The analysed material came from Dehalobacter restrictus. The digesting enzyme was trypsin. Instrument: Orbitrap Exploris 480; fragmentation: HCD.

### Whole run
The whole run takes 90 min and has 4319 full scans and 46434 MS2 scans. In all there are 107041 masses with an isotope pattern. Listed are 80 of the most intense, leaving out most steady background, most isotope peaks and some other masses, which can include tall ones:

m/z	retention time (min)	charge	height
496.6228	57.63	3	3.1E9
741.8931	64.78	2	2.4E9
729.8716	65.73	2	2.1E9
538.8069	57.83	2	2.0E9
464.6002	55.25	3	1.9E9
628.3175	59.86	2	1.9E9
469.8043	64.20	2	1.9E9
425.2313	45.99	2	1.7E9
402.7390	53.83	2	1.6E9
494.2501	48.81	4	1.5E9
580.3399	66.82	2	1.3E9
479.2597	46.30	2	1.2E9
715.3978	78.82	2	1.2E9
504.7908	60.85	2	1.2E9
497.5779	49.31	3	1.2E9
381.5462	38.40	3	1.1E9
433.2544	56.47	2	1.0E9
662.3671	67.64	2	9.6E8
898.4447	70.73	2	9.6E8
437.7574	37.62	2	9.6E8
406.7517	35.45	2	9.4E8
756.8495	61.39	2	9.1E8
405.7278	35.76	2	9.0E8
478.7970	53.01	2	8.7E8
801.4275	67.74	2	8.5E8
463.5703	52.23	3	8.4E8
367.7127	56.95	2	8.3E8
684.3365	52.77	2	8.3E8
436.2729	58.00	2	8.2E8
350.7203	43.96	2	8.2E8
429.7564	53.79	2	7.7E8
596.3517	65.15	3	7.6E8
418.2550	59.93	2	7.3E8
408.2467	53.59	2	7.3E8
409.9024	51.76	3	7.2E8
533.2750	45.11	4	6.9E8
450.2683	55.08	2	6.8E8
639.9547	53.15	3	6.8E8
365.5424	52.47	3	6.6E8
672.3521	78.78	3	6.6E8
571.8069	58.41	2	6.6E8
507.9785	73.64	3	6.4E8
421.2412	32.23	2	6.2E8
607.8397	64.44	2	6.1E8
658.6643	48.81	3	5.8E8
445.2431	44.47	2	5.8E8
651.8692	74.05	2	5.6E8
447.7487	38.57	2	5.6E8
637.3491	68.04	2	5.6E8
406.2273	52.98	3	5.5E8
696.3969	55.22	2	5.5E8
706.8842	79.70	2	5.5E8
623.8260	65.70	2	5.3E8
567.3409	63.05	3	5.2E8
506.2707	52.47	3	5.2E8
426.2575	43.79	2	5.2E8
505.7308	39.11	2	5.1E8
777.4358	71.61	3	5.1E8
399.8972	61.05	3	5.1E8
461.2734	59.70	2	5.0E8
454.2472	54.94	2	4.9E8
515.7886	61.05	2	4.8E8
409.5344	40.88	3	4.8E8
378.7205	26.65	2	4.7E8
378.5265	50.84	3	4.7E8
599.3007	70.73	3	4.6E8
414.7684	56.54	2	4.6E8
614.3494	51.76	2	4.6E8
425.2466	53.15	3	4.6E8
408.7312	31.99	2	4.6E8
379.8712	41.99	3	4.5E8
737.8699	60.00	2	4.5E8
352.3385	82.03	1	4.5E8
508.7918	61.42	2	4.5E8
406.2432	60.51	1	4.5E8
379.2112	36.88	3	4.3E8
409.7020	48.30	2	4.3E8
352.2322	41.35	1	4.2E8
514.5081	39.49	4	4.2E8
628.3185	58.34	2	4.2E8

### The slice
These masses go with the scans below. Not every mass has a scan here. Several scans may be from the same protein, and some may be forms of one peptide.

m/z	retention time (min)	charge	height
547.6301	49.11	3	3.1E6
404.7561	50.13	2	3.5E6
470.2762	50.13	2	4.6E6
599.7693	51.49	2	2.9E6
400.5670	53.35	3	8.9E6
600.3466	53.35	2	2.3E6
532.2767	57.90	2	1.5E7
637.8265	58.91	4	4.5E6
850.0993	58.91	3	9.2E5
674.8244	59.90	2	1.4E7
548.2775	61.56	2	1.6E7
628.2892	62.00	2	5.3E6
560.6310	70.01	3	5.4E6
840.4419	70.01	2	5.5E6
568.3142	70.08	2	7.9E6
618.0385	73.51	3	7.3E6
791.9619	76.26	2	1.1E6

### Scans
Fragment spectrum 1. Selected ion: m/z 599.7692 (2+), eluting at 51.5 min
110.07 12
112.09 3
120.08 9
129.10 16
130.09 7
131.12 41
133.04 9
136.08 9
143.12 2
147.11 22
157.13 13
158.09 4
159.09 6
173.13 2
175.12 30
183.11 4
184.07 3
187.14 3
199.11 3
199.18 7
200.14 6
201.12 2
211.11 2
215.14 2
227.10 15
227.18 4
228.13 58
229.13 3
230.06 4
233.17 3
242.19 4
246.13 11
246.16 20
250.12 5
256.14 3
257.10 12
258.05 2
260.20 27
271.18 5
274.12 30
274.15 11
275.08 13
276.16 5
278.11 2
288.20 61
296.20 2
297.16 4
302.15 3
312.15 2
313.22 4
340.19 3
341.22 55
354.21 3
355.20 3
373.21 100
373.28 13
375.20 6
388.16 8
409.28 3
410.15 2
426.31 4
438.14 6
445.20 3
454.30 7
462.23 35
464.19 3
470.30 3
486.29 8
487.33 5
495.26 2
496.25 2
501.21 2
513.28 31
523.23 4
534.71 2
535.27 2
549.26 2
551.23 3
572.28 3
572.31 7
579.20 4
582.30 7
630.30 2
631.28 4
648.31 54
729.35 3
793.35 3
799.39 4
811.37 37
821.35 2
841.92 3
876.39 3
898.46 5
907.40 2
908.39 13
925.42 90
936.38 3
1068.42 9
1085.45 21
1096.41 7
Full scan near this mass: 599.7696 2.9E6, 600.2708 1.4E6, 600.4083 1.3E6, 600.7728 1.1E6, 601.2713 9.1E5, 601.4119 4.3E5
Peptide call: LC[Carbamidomethyl]NYWSEAR
Probability correct: 99%
Also possible: none in contention
Identified fragments: Imm-R-NH3 (112.09) | Imm-C(cam) (133.04) | Imm-Y (136.08) | y1-NH3 (158.09) | Imm-W (159.09) | y1 (175.12) | y2-NH3 (229.13) | a2 (246.13) | y2 (246.16) | b2 (274.12) | y3 (375.20) | b3 (388.16) | internal-C[Carbamidomethyl]NY (438.14) | y4-NH3 (445.20) | y4 (462.23) | internal-NYW (464.19) | a4 (523.23) | y8-NH3++ (534.71) | b4 (551.23) | y5-H2O (630.30) | y5-NH3 (631.28) | y5 (648.31) | y6 (811.37) | y7-H2O (907.40) | y7-NH3 (908.39) | y7 (925.42) | y8-NH3 (1068.42) | y8 (1085.45)

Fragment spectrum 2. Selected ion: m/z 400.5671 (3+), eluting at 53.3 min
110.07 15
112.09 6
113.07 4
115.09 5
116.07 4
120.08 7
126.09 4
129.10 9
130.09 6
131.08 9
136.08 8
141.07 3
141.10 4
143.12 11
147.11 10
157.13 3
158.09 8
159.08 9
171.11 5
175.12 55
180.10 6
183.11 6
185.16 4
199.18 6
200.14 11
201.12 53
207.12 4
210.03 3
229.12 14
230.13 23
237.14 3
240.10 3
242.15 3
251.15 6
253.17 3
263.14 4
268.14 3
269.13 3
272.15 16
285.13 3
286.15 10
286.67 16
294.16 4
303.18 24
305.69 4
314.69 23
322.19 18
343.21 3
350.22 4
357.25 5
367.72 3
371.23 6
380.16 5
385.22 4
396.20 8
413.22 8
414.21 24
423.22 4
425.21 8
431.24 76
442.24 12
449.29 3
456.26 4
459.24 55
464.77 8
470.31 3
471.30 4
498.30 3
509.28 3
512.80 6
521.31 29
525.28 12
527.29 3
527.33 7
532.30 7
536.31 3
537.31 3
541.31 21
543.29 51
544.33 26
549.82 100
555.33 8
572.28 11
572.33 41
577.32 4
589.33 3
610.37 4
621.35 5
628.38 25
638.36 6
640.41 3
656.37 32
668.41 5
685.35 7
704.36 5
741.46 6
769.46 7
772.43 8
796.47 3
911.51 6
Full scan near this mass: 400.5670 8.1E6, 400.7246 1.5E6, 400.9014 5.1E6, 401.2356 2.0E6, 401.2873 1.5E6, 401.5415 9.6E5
Peptide call: TGIRDILQQR
Probability correct: 99%
Also possible: none in contention
Identified fragments: Imm-R-NH3 (112.09) | a2 (131.08) | b2-H2O (141.07) | internal-GI-CO (143.12) | y1-NH3 (158.09) | b2 (159.08) | internal-GI (171.11) | y1 (175.12) | internal-DI-CO (201.12) | internal-DI (229.12) | internal-LQ (242.15) | b5-H2O++ (263.14) | b5++ (272.15) | y2-NH3 (286.15) | y2 (303.18) | internal-IRD (385.22) | y3-H2O (413.22) | y3-NH3 (414.21) | y3 (431.24) | internal-GIRD (442.24) | y7-NH3++ (456.26) | y7++ (464.77) | internal-IRDI (498.30) | y8-NH3++ (512.80) | y8++ (521.31) | b5-H2O (525.28) | y4-NH3 (527.29) | y9-NH3++ (541.31) | b5 (543.29) | y9++ (549.82) | a6 (628.38) | b6-H2O (638.36) | b6 (656.37) | a7 (741.46) | b7 (769.46) | y6 (772.43) | y7-NH3 (911.51)

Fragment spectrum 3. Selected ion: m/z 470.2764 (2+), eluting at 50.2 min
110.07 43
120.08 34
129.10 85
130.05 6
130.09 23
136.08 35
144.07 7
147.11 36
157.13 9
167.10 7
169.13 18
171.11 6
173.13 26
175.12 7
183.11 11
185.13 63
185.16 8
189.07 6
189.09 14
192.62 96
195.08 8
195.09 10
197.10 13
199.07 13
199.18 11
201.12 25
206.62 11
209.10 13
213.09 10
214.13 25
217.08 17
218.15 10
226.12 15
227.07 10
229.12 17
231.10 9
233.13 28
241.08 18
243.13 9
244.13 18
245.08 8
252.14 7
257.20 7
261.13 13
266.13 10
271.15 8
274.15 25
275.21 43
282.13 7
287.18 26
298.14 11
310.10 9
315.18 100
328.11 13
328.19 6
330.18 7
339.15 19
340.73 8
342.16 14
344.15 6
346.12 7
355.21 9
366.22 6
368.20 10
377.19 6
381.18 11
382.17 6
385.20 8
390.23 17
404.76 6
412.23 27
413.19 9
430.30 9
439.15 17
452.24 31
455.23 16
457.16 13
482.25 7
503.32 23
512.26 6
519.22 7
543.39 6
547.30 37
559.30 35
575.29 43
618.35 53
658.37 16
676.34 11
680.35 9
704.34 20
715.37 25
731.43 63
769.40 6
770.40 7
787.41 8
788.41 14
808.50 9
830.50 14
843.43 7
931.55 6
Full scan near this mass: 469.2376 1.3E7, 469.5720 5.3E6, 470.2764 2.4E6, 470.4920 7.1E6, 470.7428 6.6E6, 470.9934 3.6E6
Peptide call: MGAHILGIK
Probability correct: 90%
Also possible: none in contention
Identified fragments: Imm-H (110.07) | y1-H2O (129.10) | y1-NH3 (130.09) | y1 (147.11) | b2 (189.07) | y6++ (340.73) | y8++ (404.76) | y4 (430.30) | y5 (543.39) | b7 (680.35) | y8 (808.50)
Likely also present: GRTPYEEDTVIDLDKK (4+, m/z 470.49): b2 (214.13) | y2 (275.21) | b3 (315.18) | y3 (390.23) | b4 (412.23) | y4 (503.32) | b5 (575.29) | y5 (618.35) | b6 (704.34) | y6 (731.43) | y7 (830.50) | y8 (931.55)

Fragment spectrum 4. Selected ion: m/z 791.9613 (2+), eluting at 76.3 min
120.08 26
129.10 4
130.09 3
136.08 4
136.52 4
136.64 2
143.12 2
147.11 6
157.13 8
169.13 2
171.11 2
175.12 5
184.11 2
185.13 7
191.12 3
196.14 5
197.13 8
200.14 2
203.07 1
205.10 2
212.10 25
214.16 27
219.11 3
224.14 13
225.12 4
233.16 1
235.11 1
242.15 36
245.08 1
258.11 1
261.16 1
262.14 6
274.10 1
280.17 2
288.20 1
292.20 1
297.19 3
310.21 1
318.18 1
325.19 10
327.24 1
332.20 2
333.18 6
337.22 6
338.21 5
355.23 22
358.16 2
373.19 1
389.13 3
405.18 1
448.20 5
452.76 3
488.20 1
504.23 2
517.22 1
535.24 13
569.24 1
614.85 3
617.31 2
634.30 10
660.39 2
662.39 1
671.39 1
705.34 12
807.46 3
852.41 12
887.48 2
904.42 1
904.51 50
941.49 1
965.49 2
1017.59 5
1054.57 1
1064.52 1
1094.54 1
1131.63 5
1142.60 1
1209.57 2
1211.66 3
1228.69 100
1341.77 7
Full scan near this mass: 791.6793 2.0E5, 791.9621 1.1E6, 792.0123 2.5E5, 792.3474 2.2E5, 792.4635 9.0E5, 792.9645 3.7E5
Peptide call: QLIPNIPFQMLIR
Probability correct: 99%
Also possible: none in contention
Identified fragments: Imm-F (120.08) | y1 (175.12) | internal-PN-CO (184.11) | internal-PN (212.10) | a2 (214.16) | b2-H2O (224.14) | b2-NH3 (225.12) | b2 (242.15) | y2 (288.20) | internal-IPN (325.19) | a3 (327.24) | b3-H2O (337.22) | b3-NH3 (338.21) | b3 (355.23) | internal-PFQ (373.19) | y7++ (452.76) | internal-PFQM (504.23) | y10++ (614.85) | internal-PFQML (617.31) | y5 (660.39) | b6-NH3 (662.39) | y11++ (671.39) | y6 (807.46) | y7-NH3 (887.48) | y7 (904.51) | y8 (1017.59) | y9 (1131.63) | y10-NH3 (1211.66) | y10 (1228.69) | y11 (1341.77)

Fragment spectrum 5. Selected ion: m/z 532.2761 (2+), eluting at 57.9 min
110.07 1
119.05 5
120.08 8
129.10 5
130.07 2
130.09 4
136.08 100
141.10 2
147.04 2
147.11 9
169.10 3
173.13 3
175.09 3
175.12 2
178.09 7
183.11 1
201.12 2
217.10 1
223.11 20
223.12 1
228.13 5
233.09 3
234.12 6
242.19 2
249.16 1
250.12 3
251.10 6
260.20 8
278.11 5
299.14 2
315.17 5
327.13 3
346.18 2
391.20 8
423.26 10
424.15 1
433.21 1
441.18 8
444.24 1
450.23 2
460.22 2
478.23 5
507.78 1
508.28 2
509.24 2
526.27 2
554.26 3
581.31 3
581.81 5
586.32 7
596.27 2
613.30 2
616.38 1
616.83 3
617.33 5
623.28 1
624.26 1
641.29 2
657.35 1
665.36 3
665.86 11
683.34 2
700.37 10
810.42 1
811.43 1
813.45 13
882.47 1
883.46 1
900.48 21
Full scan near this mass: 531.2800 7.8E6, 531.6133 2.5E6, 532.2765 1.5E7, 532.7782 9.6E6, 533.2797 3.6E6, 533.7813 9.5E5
Peptide call: YSLNYYLK
Probability correct: 99%
Also possible: none in contention
Identified fragments: y1-H2O (129.10) | y1-NH3 (130.09) | Imm-Y (136.08) | y1 (147.11) | internal-SL-CO (173.13) | internal-SL-H2O (183.11) | internal-SL (201.12) | a2 (223.11) | internal-LN (228.13) | b2-H2O (233.09) | y2-H2O (242.19) | internal-NY-CO (250.12) | b2 (251.10) | y2 (260.20) | internal-NY (278.11) | internal-YY-CO (299.14) | internal-SLN (315.17) | internal-YY (327.13) | b3-H2O (346.18) | internal-LNY (391.20) | y3 (423.26) | internal-NYY (441.18) | a4 (450.23) | b4-H2O (460.22) | b4 (478.23) | internal-LNYY (554.26) | y4 (586.32) | a5 (613.30) | b5-H2O (623.28) | b5-NH3 (624.26) | b5 (641.29) | y5-NH3 (683.34) | y5 (700.37) | y6 (813.45) | y7-H2O (882.47) | y7-NH3 (883.46) | y7 (900.48)

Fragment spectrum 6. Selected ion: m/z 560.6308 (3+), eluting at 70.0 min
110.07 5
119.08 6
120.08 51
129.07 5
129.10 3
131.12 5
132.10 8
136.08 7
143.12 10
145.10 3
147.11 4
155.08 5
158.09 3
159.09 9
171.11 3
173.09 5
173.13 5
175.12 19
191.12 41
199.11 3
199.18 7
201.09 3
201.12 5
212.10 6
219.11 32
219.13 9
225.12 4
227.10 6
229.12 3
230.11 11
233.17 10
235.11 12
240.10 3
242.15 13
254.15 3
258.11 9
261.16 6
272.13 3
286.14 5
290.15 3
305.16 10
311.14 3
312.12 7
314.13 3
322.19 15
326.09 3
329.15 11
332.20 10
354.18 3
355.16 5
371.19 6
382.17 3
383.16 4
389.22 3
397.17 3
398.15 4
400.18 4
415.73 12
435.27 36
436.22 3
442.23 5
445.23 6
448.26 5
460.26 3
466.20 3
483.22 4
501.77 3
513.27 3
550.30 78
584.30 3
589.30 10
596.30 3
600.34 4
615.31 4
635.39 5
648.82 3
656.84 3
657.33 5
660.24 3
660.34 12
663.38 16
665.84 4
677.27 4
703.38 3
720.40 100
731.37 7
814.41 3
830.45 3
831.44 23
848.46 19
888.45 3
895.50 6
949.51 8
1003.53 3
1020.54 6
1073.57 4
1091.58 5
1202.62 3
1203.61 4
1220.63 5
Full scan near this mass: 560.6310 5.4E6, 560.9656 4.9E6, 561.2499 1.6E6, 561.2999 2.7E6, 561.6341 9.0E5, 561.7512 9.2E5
Peptide call: AFIQEAATQGIDIFR
Probability correct: 99%
Also possible: none in contention
Identified fragments: Imm-F (120.08) | internal-GI-CO (143.12) | internal-AT-CO (145.10) | internal-AT-H2O (155.08) | y1-NH3 (158.09) | internal-GI (171.11) | internal-AT (173.09) | y1 (175.12) | a2 (191.12) | internal-EA (201.09) | internal-ID-CO (201.12) | internal-TQ-H2O (212.10) | b2 (219.11) | internal-ID (229.12) | internal-TQ (230.11) | internal-FI-CO (233.17) | internal-QE-H2O (240.10) | internal-IQ (242.15) | internal-QE (258.11) | internal-FI (261.16) | internal-EAA (272.13) | internal-GID (286.14) | y2-NH3 (305.16) | internal-QEA-H2O (311.14) | y2 (322.19) | internal-QEA (329.15) | b3 (332.20) | internal-IQE (371.19) | internal-FIQ (389.22) | internal-QEAA (400.18) | y7-H2O++ (415.73) | y3 (435.27) | internal-IQEA (442.23) | b4 (460.26) | y9-H2O++ (501.77) | y4 (550.30) | b5 (589.30) | b6 (660.34) | y5 (663.38) | y12-H2O++ (665.84) | y6-NH3 (703.38) | y6 (720.40) | b7 (731.37) | b8-H2O (814.41) | y7-H2O (830.45) | y7-NH3 (831.44) | y7 (848.46) | y8 (949.51) | y9-NH3 (1003.53) | y9 (1020.54) | y10-H2O (1073.57) | y10 (1091.58) | y11-H2O (1202.62) | y11-H2O 13C (1203.61) | y11 (1220.63)

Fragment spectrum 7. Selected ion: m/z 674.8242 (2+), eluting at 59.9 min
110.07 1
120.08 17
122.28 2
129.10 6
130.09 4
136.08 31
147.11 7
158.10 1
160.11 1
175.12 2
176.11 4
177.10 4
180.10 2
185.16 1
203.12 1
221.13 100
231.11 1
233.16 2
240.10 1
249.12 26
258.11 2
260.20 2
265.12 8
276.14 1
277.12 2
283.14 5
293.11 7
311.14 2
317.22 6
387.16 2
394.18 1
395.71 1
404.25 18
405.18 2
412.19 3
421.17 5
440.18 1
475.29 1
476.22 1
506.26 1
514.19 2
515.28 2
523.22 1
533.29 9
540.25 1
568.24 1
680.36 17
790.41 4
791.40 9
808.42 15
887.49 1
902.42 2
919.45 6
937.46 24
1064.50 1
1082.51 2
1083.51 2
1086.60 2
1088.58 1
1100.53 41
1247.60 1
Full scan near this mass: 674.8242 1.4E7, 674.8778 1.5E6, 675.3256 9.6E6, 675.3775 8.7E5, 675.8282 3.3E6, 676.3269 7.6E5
Peptide call: TFYEQFESGLK
Probability correct: 99%
Also possible: none in contention
Identified fragments: Imm-F (120.08) | y1-H2O (129.10) | y1-NH3 (130.09) | Imm-Y (136.08) | y1 (147.11) | a2 (221.13) | b2-H2O (231.11) | internal-EQ-H2O (240.10) | b2 (249.12) | internal-EQ (258.11) | y2 (260.20) | internal-YE-CO (265.12) | internal-QF (276.14) | internal-FE (277.12) | internal-FY-CO (283.14) | internal-YE (293.11) | internal-FY (311.14) | y3 (317.22) | internal-EQF-H2O (387.16) | b3-H2O (394.18) | y7-H2O++ (395.71) | y4 (404.25) | internal-EQF (405.18) | b3 (412.19) | internal-YEQ (421.17) | internal-FYE (440.18) | y5-H2O (515.28) | b4-H2O (523.22) | y5 (533.29) | internal-FYEQ (568.24) | y6 (680.36) | y7-H2O (790.41) | y7-NH3 (791.40) | y7 (808.42) | y8-H2O (919.45) | y8 (937.46) | y9-H2O (1082.51) | y9-NH3 (1083.51) | y9 (1100.53) | y10 (1247.60)

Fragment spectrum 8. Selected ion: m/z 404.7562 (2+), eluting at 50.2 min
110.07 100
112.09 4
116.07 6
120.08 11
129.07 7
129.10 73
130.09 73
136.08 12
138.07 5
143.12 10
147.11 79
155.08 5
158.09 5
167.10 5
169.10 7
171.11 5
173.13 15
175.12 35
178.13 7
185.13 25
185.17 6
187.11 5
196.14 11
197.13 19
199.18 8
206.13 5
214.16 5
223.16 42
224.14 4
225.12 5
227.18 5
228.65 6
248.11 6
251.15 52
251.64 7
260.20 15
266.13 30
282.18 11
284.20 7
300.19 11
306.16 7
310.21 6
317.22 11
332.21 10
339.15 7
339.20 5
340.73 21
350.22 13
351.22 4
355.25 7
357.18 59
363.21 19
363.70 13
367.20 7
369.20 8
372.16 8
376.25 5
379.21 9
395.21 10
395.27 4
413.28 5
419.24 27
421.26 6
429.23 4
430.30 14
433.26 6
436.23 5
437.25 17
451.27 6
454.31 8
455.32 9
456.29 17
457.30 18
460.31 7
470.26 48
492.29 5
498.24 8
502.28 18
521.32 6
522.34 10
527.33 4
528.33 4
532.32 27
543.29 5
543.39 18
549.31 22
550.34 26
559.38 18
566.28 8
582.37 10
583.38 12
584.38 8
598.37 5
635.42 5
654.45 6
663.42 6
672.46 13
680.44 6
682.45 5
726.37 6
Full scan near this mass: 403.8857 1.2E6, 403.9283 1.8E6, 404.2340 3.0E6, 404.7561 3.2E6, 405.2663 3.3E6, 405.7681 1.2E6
Relative to scan 3, the neutral mass is about 131.04 Da lighter. The two peak together, so the shorter may have broken off the longer in the ion source. Shared peaks include that scan's y1, y4, y5 and y6++. Shifted by that mass: that scan's b7 to 549.31 (b6 here).
Peptide call: GAHILGIK
Probability correct: 99%
Also possible: none in contention
Identified fragments: Imm-H (110.07) | b2 (129.07) | y1-H2O (129.10) | y1-NH3 (130.09) | y1 (147.11) | b3-H2O (248.11) | y2 (260.20) | b3 (266.13) | internal-ILG (284.20) | y3-NH3 (300.19) | y3 (317.22) | y6++ (340.73) | a4 (351.22) | y7++ (376.25) | b4 (379.21) | y4-NH3 (413.28) | internal-HILG (421.26) | y4 (430.30) | b5 (492.29) | a6 (521.32) | y5 (543.39) | b6 (549.31) | y6-NH3 (663.42) | y6 (680.44)

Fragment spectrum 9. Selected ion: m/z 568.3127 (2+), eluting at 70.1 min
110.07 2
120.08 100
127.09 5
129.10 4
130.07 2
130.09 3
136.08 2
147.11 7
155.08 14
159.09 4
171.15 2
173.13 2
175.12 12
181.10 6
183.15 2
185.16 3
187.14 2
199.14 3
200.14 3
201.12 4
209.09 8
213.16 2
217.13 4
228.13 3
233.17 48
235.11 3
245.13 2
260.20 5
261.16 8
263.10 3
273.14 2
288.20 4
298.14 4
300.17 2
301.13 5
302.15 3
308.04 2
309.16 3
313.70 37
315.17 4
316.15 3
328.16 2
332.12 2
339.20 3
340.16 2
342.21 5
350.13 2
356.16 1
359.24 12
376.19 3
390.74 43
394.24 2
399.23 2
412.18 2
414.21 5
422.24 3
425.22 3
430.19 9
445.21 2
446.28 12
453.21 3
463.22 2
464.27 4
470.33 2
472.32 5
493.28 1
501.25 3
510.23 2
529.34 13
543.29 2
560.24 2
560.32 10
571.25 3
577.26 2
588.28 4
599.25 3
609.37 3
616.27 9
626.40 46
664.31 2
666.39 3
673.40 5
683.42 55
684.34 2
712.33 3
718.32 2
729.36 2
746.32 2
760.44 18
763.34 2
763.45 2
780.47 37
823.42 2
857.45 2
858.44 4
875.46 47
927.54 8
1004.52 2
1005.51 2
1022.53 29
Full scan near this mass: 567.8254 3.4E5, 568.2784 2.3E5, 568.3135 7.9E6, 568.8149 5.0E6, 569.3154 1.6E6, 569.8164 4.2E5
Peptide call: IFDSLNWLK
Probability correct: 80%
Also possible: IFDSLNWIK (prob. 20%)
I/L variants: identical fragment masses.
Identified fragments (top candidate): Imm-F (120.08) | y1-H2O (129.10) | y1-NH3 (130.09) | y1 (147.11) | Imm-W (159.09) | a2 (233.17) | y2 (260.20) | b2 (261.16) | internal-DSL-H2O (298.14) | internal-SLN (315.17) | internal-DSL (316.15) | internal-FDS-H2O (332.12) | internal-FDS (350.13) | b3 (376.19) | internal-LNW (414.21) | internal-DSLN (430.19) | b4-H2O (445.21) | y3 (446.28) | b4 (463.22) | internal-SLNW (501.25) | y4-NH3 (543.29) | y4 (560.32) | y5 (673.40) | y6 (760.44) | y7-H2O (857.45) | y7-NH3 (858.44) | y7 (875.46) | y8-H2O (1004.52) | y8-NH3 (1005.51) | y8 (1022.53)

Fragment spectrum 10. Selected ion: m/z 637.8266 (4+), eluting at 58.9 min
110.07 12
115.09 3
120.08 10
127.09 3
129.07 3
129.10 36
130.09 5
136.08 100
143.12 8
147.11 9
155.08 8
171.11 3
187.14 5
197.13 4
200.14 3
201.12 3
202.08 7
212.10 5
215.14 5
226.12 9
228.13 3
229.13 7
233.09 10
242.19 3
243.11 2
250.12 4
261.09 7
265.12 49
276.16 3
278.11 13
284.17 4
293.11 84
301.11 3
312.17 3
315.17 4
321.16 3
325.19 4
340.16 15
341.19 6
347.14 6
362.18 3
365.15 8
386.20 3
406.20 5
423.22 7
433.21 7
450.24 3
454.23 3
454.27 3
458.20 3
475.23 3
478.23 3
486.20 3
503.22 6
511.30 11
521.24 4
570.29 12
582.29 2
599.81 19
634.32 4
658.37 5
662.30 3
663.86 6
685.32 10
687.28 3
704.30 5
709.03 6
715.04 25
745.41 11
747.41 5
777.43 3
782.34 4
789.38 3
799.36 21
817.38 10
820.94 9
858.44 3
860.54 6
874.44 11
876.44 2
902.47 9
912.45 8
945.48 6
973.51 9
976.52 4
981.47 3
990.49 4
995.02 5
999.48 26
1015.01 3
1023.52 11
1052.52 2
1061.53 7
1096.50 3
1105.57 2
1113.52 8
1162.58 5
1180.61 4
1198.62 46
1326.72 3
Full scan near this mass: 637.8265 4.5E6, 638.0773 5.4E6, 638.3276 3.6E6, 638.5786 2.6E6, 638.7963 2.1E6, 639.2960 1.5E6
Peptide call: YEIPGGQYSNLKPQVESFGLGHK
Probability correct: 99%
Also possible: none in contention
Identified fragments: Imm-H (110.07) | Imm-F (120.08) | internal-PG-CO (127.09) | y1-H2O (129.10) | y1-NH3 (130.09) | Imm-Y (136.08) | internal-GL-CO (143.12) | y1 (147.11) | internal-PG (155.08) | internal-GL (171.11) | internal-NL-CO (200.14) | internal-SN (202.08) | internal-PGG (212.10) | internal-PQ (226.12) | internal-NL (228.13) | internal-LK (242.19) | internal-GGQ (243.11) | a2 (265.12) | y2 (284.17) | b2 (293.11) | internal-SNL (315.17) | internal-PQV (325.19) | internal-PGGQ (340.16) | y3 (341.19) | internal-YSN-H2O (347.14) | internal-YSN (365.15) | b3 (406.20) | y4 (454.27) | internal-YSNL (478.23) | internal-PGGQY (503.22) | y5 (511.30) | y11++ (599.81) | y6 (658.37) | y12++ (663.86) | y20+++ (715.04) | y14++ (777.43) | y15++ (820.94) | y8 (874.44) | y16++ (902.47) | y9 (973.51) | y18++ (995.02) | y19-NH3++ (1015.01) | y19++ (1023.52) | y11-H2O (1180.61) | y11 (1198.62) | y12 (1326.72)

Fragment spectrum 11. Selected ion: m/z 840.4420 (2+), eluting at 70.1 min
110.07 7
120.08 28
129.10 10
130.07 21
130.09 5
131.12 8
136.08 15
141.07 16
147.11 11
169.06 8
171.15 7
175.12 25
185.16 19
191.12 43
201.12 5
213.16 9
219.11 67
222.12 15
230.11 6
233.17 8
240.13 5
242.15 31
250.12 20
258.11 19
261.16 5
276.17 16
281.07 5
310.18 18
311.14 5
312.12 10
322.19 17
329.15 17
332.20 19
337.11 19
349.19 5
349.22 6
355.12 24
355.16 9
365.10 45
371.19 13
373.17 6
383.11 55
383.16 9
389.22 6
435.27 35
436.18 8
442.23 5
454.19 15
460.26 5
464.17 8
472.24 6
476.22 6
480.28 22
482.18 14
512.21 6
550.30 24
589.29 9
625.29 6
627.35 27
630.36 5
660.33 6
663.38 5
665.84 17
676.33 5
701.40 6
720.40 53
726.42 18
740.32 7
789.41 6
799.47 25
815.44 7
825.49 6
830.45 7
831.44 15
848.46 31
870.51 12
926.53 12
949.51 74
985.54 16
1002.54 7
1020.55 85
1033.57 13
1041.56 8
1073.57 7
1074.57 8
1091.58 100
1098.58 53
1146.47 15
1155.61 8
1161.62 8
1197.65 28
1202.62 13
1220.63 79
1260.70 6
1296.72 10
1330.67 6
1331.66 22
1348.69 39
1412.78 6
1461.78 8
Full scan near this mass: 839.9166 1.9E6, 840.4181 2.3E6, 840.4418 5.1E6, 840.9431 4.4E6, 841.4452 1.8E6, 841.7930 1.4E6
The same neutral mass as scan 6, in a different charge state and at about the same time. Recurring here: that scan's y4, y5, y6, y7, y8, y9, y10 and y11.
Peptide call: AFIQEAATQGIDIFR
Probability correct: 99%
Also possible: none in contention
Identified fragments: Imm-F (120.08) | y1 (175.12) | a2 (191.12) | b2 (219.11) | internal-TQ (230.11) | internal-FI-CO (233.17) | internal-IQ (242.15) | internal-QE (258.11) | internal-FI (261.16) | internal-QEA-H2O (311.14) | y2 (322.19) | internal-QEA (329.15) | b3 (332.20) | internal-IQE (371.19) | internal-EAAT (373.17) | internal-FIQ (389.22) | y3 (435.27) | internal-IQEA (442.23) | b4 (460.26) | y4 (550.30) | b6 (660.33) | y5 (663.38) | y12-H2O++ (665.84) | y6 (720.40) | y7-H2O (830.45) | precursor-H2O++ (831.44) | y7 (848.46) | y8 (949.51) | y9-H2O (1002.54) | y9 (1020.55) | y10-H2O (1073.57) | y10-H2O 13C (1074.57) | y10 (1091.58) | y11-H2O (1202.62) | y11 (1220.63) | y12-H2O (1330.67) | y12-NH3 (1331.66) | y12 (1348.69) | y13 (1461.78)

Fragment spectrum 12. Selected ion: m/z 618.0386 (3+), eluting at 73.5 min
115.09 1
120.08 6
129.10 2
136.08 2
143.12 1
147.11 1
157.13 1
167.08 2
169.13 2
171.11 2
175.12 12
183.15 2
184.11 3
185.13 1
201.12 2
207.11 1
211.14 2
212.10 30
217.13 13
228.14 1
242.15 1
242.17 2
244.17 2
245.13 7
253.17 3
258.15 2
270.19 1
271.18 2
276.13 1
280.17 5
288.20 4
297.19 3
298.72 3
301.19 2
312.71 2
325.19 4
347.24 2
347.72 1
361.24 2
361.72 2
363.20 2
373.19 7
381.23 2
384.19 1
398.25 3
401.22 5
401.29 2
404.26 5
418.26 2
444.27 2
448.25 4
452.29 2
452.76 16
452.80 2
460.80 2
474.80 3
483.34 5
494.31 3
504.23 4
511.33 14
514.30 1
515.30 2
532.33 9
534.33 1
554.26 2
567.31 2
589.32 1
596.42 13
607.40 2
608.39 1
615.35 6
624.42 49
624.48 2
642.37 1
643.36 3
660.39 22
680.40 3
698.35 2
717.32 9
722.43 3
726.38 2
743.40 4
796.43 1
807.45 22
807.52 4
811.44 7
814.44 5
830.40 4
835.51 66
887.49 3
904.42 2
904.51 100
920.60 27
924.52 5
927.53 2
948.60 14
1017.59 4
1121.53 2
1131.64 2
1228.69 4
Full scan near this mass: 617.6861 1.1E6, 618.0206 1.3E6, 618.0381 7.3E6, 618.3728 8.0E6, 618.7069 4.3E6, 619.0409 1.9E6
Compared with scan 4, this peptide measures about 269.19 Da heavier. The peaks in common include scan 4's y2, y5, y6, y7, y7++, y8, y9 and y10. Shifted by that mass: that scan's b2 to 511.33 (b4 here), b3 to 624.42 (b5 here).
Peptide call: LRQLIPNIPFQMLIR
Probability correct: 99%
Also possible: none in contention
Identified fragments: Imm-F (120.08) | y1 (175.12) | internal-IP-CO (183.15) | internal-PN-CO (184.11) | internal-IP (211.14) | internal-PN (212.10) | internal-PF-CO (217.13) | internal-NI (228.14) | internal-QL (242.15) | internal-PF (245.13) | b2-NH3 (253.17) | b2 (270.19) | y2-NH3 (271.18) | internal-FQ (276.13) | y2 (288.20) | b5++ (312.71) | internal-IPN (325.19) | b6++ (361.24) | internal-PFQ (373.19) | b3-NH3 (381.23) | b3 (398.25) | y3 (401.29) | b7++ (418.26) | y7++ (452.76) | b8++ (474.80) | a4 (483.34) | b4-NH3 (494.31) | internal-PFQM (504.23) | b4 (511.33) | y4-NH3 (515.30) | y4 (532.33) | a5 (596.42) | b5-NH3 (607.40) | b5 (624.42) | y5-NH3 (643.36) | y5 (660.39) | y6 (807.45) | a7 (807.52) | b7 (835.51) | y7-NH3 (887.49) | y7 (904.51) | a8 (920.60) | b8 (948.60) | y8 (1017.59) | y9 (1131.64) | y10 (1228.69)

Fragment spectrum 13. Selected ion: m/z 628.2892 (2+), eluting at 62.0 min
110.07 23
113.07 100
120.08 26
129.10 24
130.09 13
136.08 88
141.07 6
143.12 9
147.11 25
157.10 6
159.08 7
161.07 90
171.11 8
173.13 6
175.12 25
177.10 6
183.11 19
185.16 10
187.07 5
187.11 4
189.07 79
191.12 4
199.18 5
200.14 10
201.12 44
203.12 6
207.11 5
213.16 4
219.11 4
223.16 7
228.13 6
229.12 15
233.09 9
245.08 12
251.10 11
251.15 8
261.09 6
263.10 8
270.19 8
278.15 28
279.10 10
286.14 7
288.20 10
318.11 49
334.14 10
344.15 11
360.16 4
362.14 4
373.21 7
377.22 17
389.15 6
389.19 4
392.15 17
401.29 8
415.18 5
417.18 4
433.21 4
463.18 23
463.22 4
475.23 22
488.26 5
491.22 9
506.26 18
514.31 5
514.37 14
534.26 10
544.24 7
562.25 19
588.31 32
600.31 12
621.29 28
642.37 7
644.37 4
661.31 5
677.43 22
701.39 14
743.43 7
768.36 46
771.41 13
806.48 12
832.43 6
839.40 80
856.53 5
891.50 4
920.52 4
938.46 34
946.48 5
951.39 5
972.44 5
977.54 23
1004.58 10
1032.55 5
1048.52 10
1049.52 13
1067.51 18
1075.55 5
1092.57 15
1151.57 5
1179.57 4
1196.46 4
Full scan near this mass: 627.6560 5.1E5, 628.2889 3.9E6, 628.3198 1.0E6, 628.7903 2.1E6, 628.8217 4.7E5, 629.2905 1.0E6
Peptide call: GMEVAFDEVMK
Probability correct: 99%
Also possible: none in contention
Identified fragments: Imm-F (120.08) | y1-H2O (129.10) | y1-NH3 (130.09) | y1 (147.11) | a2 (161.07) | b2 (189.07) | y2 (278.15) | b3 (318.11) | internal-AFD (334.14) | internal-DEV (344.15) | internal-MEV (360.16) | y3 (377.22) | a4 (389.19) | internal-FDE (392.15) | b4 (417.18) | internal-VAFD (433.21) | internal-AFDE (463.18) | y4-H2O (488.26) | internal-FDEV (491.22) | y4 (506.26) | y9++ (534.26) | y5 (621.29) | y6 (768.36) | y7 (839.40) | y8 (938.46) | y9 (1067.51)
Likely also present: RIPFQEYNMILGNER (3+, m/z 627.32): y1 (175.12) | b2 (270.19) | y4 (475.23) | b4 (514.31) | y5 (588.31) | b5 (642.37) | y6 (701.39) | b6 (771.41) | y7 (832.43) | y8 (946.48) | b8 (1048.52)

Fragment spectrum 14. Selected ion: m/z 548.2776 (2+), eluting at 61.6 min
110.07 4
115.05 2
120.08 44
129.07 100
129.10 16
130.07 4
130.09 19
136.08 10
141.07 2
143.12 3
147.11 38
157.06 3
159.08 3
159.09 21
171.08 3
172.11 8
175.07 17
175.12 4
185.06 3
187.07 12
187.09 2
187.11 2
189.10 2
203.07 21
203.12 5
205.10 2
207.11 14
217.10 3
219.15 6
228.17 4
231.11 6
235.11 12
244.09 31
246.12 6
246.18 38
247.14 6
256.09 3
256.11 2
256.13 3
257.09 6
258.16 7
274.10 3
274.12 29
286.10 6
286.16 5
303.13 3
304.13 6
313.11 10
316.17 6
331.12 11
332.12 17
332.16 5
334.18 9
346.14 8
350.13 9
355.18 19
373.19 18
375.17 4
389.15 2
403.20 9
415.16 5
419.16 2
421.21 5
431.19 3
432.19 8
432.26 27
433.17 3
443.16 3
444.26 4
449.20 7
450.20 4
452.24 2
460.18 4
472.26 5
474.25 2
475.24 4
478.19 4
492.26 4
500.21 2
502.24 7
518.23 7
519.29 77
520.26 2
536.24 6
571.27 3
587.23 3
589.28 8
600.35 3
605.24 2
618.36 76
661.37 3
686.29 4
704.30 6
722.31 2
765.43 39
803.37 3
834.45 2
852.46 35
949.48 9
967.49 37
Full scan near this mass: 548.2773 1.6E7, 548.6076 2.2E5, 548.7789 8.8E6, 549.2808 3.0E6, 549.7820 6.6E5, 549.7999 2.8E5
Peptide call: GADSFVSWVK
Probability correct: 99%
Also possible: none in contention
Identified fragments: Imm-F (120.08) | b2 (129.07) | y1-H2O (129.10) | y1-NH3 (130.09) | y1 (147.11) | internal-AD-CO (159.08) | Imm-W (159.09) | internal-DS-CO (175.07) | internal-DS-H2O (185.06) | internal-AD (187.07) | internal-VS (187.11) | internal-DS (203.07) | internal-SF-CO (207.11) | internal-SF-H2O (217.10) | internal-FV-CO (219.15) | y2-H2O (228.17) | internal-SF (235.11) | b3 (244.09) | internal-SW-CO (246.12) | y2 (246.18) | internal-FV (247.14) | internal-ADS-H2O (256.09) | internal-SW-H2O (256.11) | internal-WV-CO (258.16) | internal-ADS (274.10) | internal-SW (274.12) | internal-WV (286.16) | a4 (303.13) | b4-H2O (313.11) | internal-SFV-H2O (316.17) | b4 (331.12) | internal-DSF-H2O (332.12) | internal-SFV (334.18) | internal-DSF (350.13) | internal-VSW-H2O (355.18) | internal-VSW (373.19) | internal-SFVS (421.21) | y3 (432.26) | internal-DSFV (449.20) | a5 (450.20) | b5-H2O (460.18) | internal-VSWV (472.26) | y8-H2O++ (475.24) | b5 (478.19) | y4 (519.29) | internal-FVSW (520.26) | y5-H2O (600.35) | y5 (618.36) | y6 (765.43) | y7-H2O (834.45) | y7 (852.46) | y8-H2O (949.48) | y8 (967.49)

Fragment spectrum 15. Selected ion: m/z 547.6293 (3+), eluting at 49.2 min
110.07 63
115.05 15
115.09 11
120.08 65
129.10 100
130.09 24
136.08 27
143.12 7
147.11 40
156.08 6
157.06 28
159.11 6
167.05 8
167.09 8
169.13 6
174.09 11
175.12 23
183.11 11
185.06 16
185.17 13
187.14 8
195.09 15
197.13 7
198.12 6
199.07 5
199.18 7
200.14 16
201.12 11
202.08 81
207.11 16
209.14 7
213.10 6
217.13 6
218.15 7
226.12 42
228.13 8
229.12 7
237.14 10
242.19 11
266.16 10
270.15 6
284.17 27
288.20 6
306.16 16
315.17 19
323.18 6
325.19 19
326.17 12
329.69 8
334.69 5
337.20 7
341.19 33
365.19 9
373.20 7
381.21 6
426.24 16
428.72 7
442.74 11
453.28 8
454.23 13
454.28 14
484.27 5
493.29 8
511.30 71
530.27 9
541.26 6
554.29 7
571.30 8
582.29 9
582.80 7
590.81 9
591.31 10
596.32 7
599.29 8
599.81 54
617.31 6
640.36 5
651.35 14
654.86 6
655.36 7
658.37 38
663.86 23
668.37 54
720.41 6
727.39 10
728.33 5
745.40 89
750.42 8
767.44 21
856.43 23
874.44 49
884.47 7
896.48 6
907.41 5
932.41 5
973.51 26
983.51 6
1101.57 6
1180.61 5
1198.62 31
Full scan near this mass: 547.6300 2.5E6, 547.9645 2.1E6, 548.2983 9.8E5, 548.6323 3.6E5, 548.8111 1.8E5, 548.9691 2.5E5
Relative to scan 10, the neutral mass is about 907.41 Da lighter. Shared peaks include scan 10's y4, y5, y6, y8, y9, y11, y11++ and y12++.
Peptide call: SNLKPQVESFGLGHK
Probability correct: 99%
Also possible: none in contention
Identified fragments: Imm-H (110.07) | Imm-F (120.08) | y1-H2O (129.10) | y1-NH3 (130.09) | y1 (147.11) | internal-GH-CO (167.09) | a2 (174.09) | b2-NH3 (185.06) | internal-GH (195.09) | internal-PQ-CO (198.12) | internal-NL-CO (200.14) | internal-VE-CO (201.12) | b2 (202.08) | internal-PQ (226.12) | internal-NL (228.13) | internal-VE (229.12) | internal-LK (242.19) | y2-H2O (266.16) | y2 (284.17) | b3 (315.17) | y3-H2O (323.18) | internal-PQV (325.19) | b6-NH3++ (326.17) | y6++ (329.69) | b6++ (334.69) | y3 (341.19) | internal-GLGH (365.19) | y7++ (373.20) | b4-NH3 (426.24) | y8-H2O++ (428.72) | internal-NLKP (453.28) | internal-PQVE (454.23) | y4 (454.28) | y5 (511.30) | internal-PQVES (541.26) | y11-H2O++ (590.81) | y11-H2O++ 13C (591.31) | y11++ (599.81) | y12-H2O++ (654.86) | y12-H2O++ 13C (655.36) | y6 (658.37) | y12++ (663.86) | b6 (668.37) | y13++ (720.41) | y7-H2O (727.39) | y7 (745.40) | b7-NH3 (750.42) | b7 (767.44) | y8-H2O (856.43) | y8 (874.44) | b8 (896.48) | y9 (973.51) | b9 (983.51) | y10 (1101.57) | y11-H2O (1180.61) | y11 (1198.62)

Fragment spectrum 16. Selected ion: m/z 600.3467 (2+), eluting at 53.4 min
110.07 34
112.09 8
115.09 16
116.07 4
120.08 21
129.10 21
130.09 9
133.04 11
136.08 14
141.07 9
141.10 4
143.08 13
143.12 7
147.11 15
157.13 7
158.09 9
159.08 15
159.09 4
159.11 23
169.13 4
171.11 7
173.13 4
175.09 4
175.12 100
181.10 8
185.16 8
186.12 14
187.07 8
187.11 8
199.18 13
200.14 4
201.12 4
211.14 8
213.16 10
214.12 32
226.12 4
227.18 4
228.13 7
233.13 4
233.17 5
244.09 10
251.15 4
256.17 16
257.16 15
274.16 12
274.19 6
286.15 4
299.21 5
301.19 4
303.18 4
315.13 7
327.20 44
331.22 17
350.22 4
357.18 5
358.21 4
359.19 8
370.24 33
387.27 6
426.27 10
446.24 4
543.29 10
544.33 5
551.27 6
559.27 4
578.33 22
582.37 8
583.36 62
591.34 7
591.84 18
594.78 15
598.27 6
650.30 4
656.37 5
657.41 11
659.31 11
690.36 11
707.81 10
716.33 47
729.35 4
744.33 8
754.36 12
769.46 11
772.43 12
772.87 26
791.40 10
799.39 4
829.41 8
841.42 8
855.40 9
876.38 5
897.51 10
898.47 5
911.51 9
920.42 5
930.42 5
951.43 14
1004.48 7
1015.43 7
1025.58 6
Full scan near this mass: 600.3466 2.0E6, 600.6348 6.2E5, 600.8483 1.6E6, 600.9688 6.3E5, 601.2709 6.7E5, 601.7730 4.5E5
Same neutral mass as scan 2, at another charge and at about the same time. The peaks in common include that scan's b2, b5, b6, b7, y1, y2 and y6.
Peptide call: TGIRDILQQR
Probability correct: 99%
Also possible: none in contention
Identified fragments: Imm-R-NH3 (112.09) | b2-H2O (141.07) | y1-NH3 (158.09) | b2 (159.08) | y1 (175.12) | y2-NH3 (286.15) | y2 (303.18) | b5 (543.29) | y4 (544.33) | precursor-H2O++ (591.34) | precursor-NH3++ (591.84) | b6 (656.37) | y5 (657.41) | b7 (769.46) | y6 (772.43) | b8 (897.51) | y7-NH3 (911.51) | b9 (1025.58)

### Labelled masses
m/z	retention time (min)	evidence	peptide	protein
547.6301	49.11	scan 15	SNLKPQVESFGLGHK	Pyruvate carboxylase (A0A857DFD8)
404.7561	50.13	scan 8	GAHILGIK	Pyruvate carboxylase (A0A857DFD8)
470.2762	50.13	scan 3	MGAHILGIK	Pyruvate carboxylase (A0A857DFD8)
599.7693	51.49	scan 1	LC[Carbamidomethyl]NYWSEAR	Pyruvate carboxylase (A0A857DFD8)
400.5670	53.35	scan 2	TGIRDILQQR	Pyruvate carboxylase (A0A857DFD8)
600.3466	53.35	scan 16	TGIRDILQQR	Pyruvate carboxylase (A0A857DFD8)
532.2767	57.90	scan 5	YSLNYYLK	Pyruvate carboxylase (A0A857DFD8)
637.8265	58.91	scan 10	YEIPGGQYSNLKPQVESFGLGHK	Pyruvate carboxylase (A0A857DFD8)
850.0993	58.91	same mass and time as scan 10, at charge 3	YEIPGGQYSNLKPQVESFGLGHK	Pyruvate carboxylase (A0A857DFD8)
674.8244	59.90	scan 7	TFYEQFESGLK	Pyruvate carboxylase (A0A857DFD8)
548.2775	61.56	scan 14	GADSFVSWVK	Pyruvate carboxylase (A0A857DFD8)
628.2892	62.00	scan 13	GMEVAFDEVMK	Pyruvate carboxylase (A0A857DFD8)
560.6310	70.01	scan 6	AFIQEAATQGIDIFR	Pyruvate carboxylase (A0A857DFD8)
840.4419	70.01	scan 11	AFIQEAATQGIDIFR	Pyruvate carboxylase (A0A857DFD8)
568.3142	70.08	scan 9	IFDSLNWLK (I or L uncertain)	Pyruvate carboxylase (A0A857DFD8)
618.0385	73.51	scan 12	LRQLIPNIPFQMLIR	Pyruvate carboxylase (A0A857DFD8)
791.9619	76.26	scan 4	QLIPNIPFQMLIR	Pyruvate carboxylase (A0A857DFD8)

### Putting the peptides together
- Scans 1, 2, 3, 4, 5, 6, 7, 8, 9, 10, 11, 12, 13, 14, 15 and 16: 14 peptides of Pyruvate carboxylase (GQ588_04750, A0A857DFD8). These scans cover residues 506-525, 597-611, 628-662, 685-692, 700-708, 800-819 and 828-850 of its 1144 residues.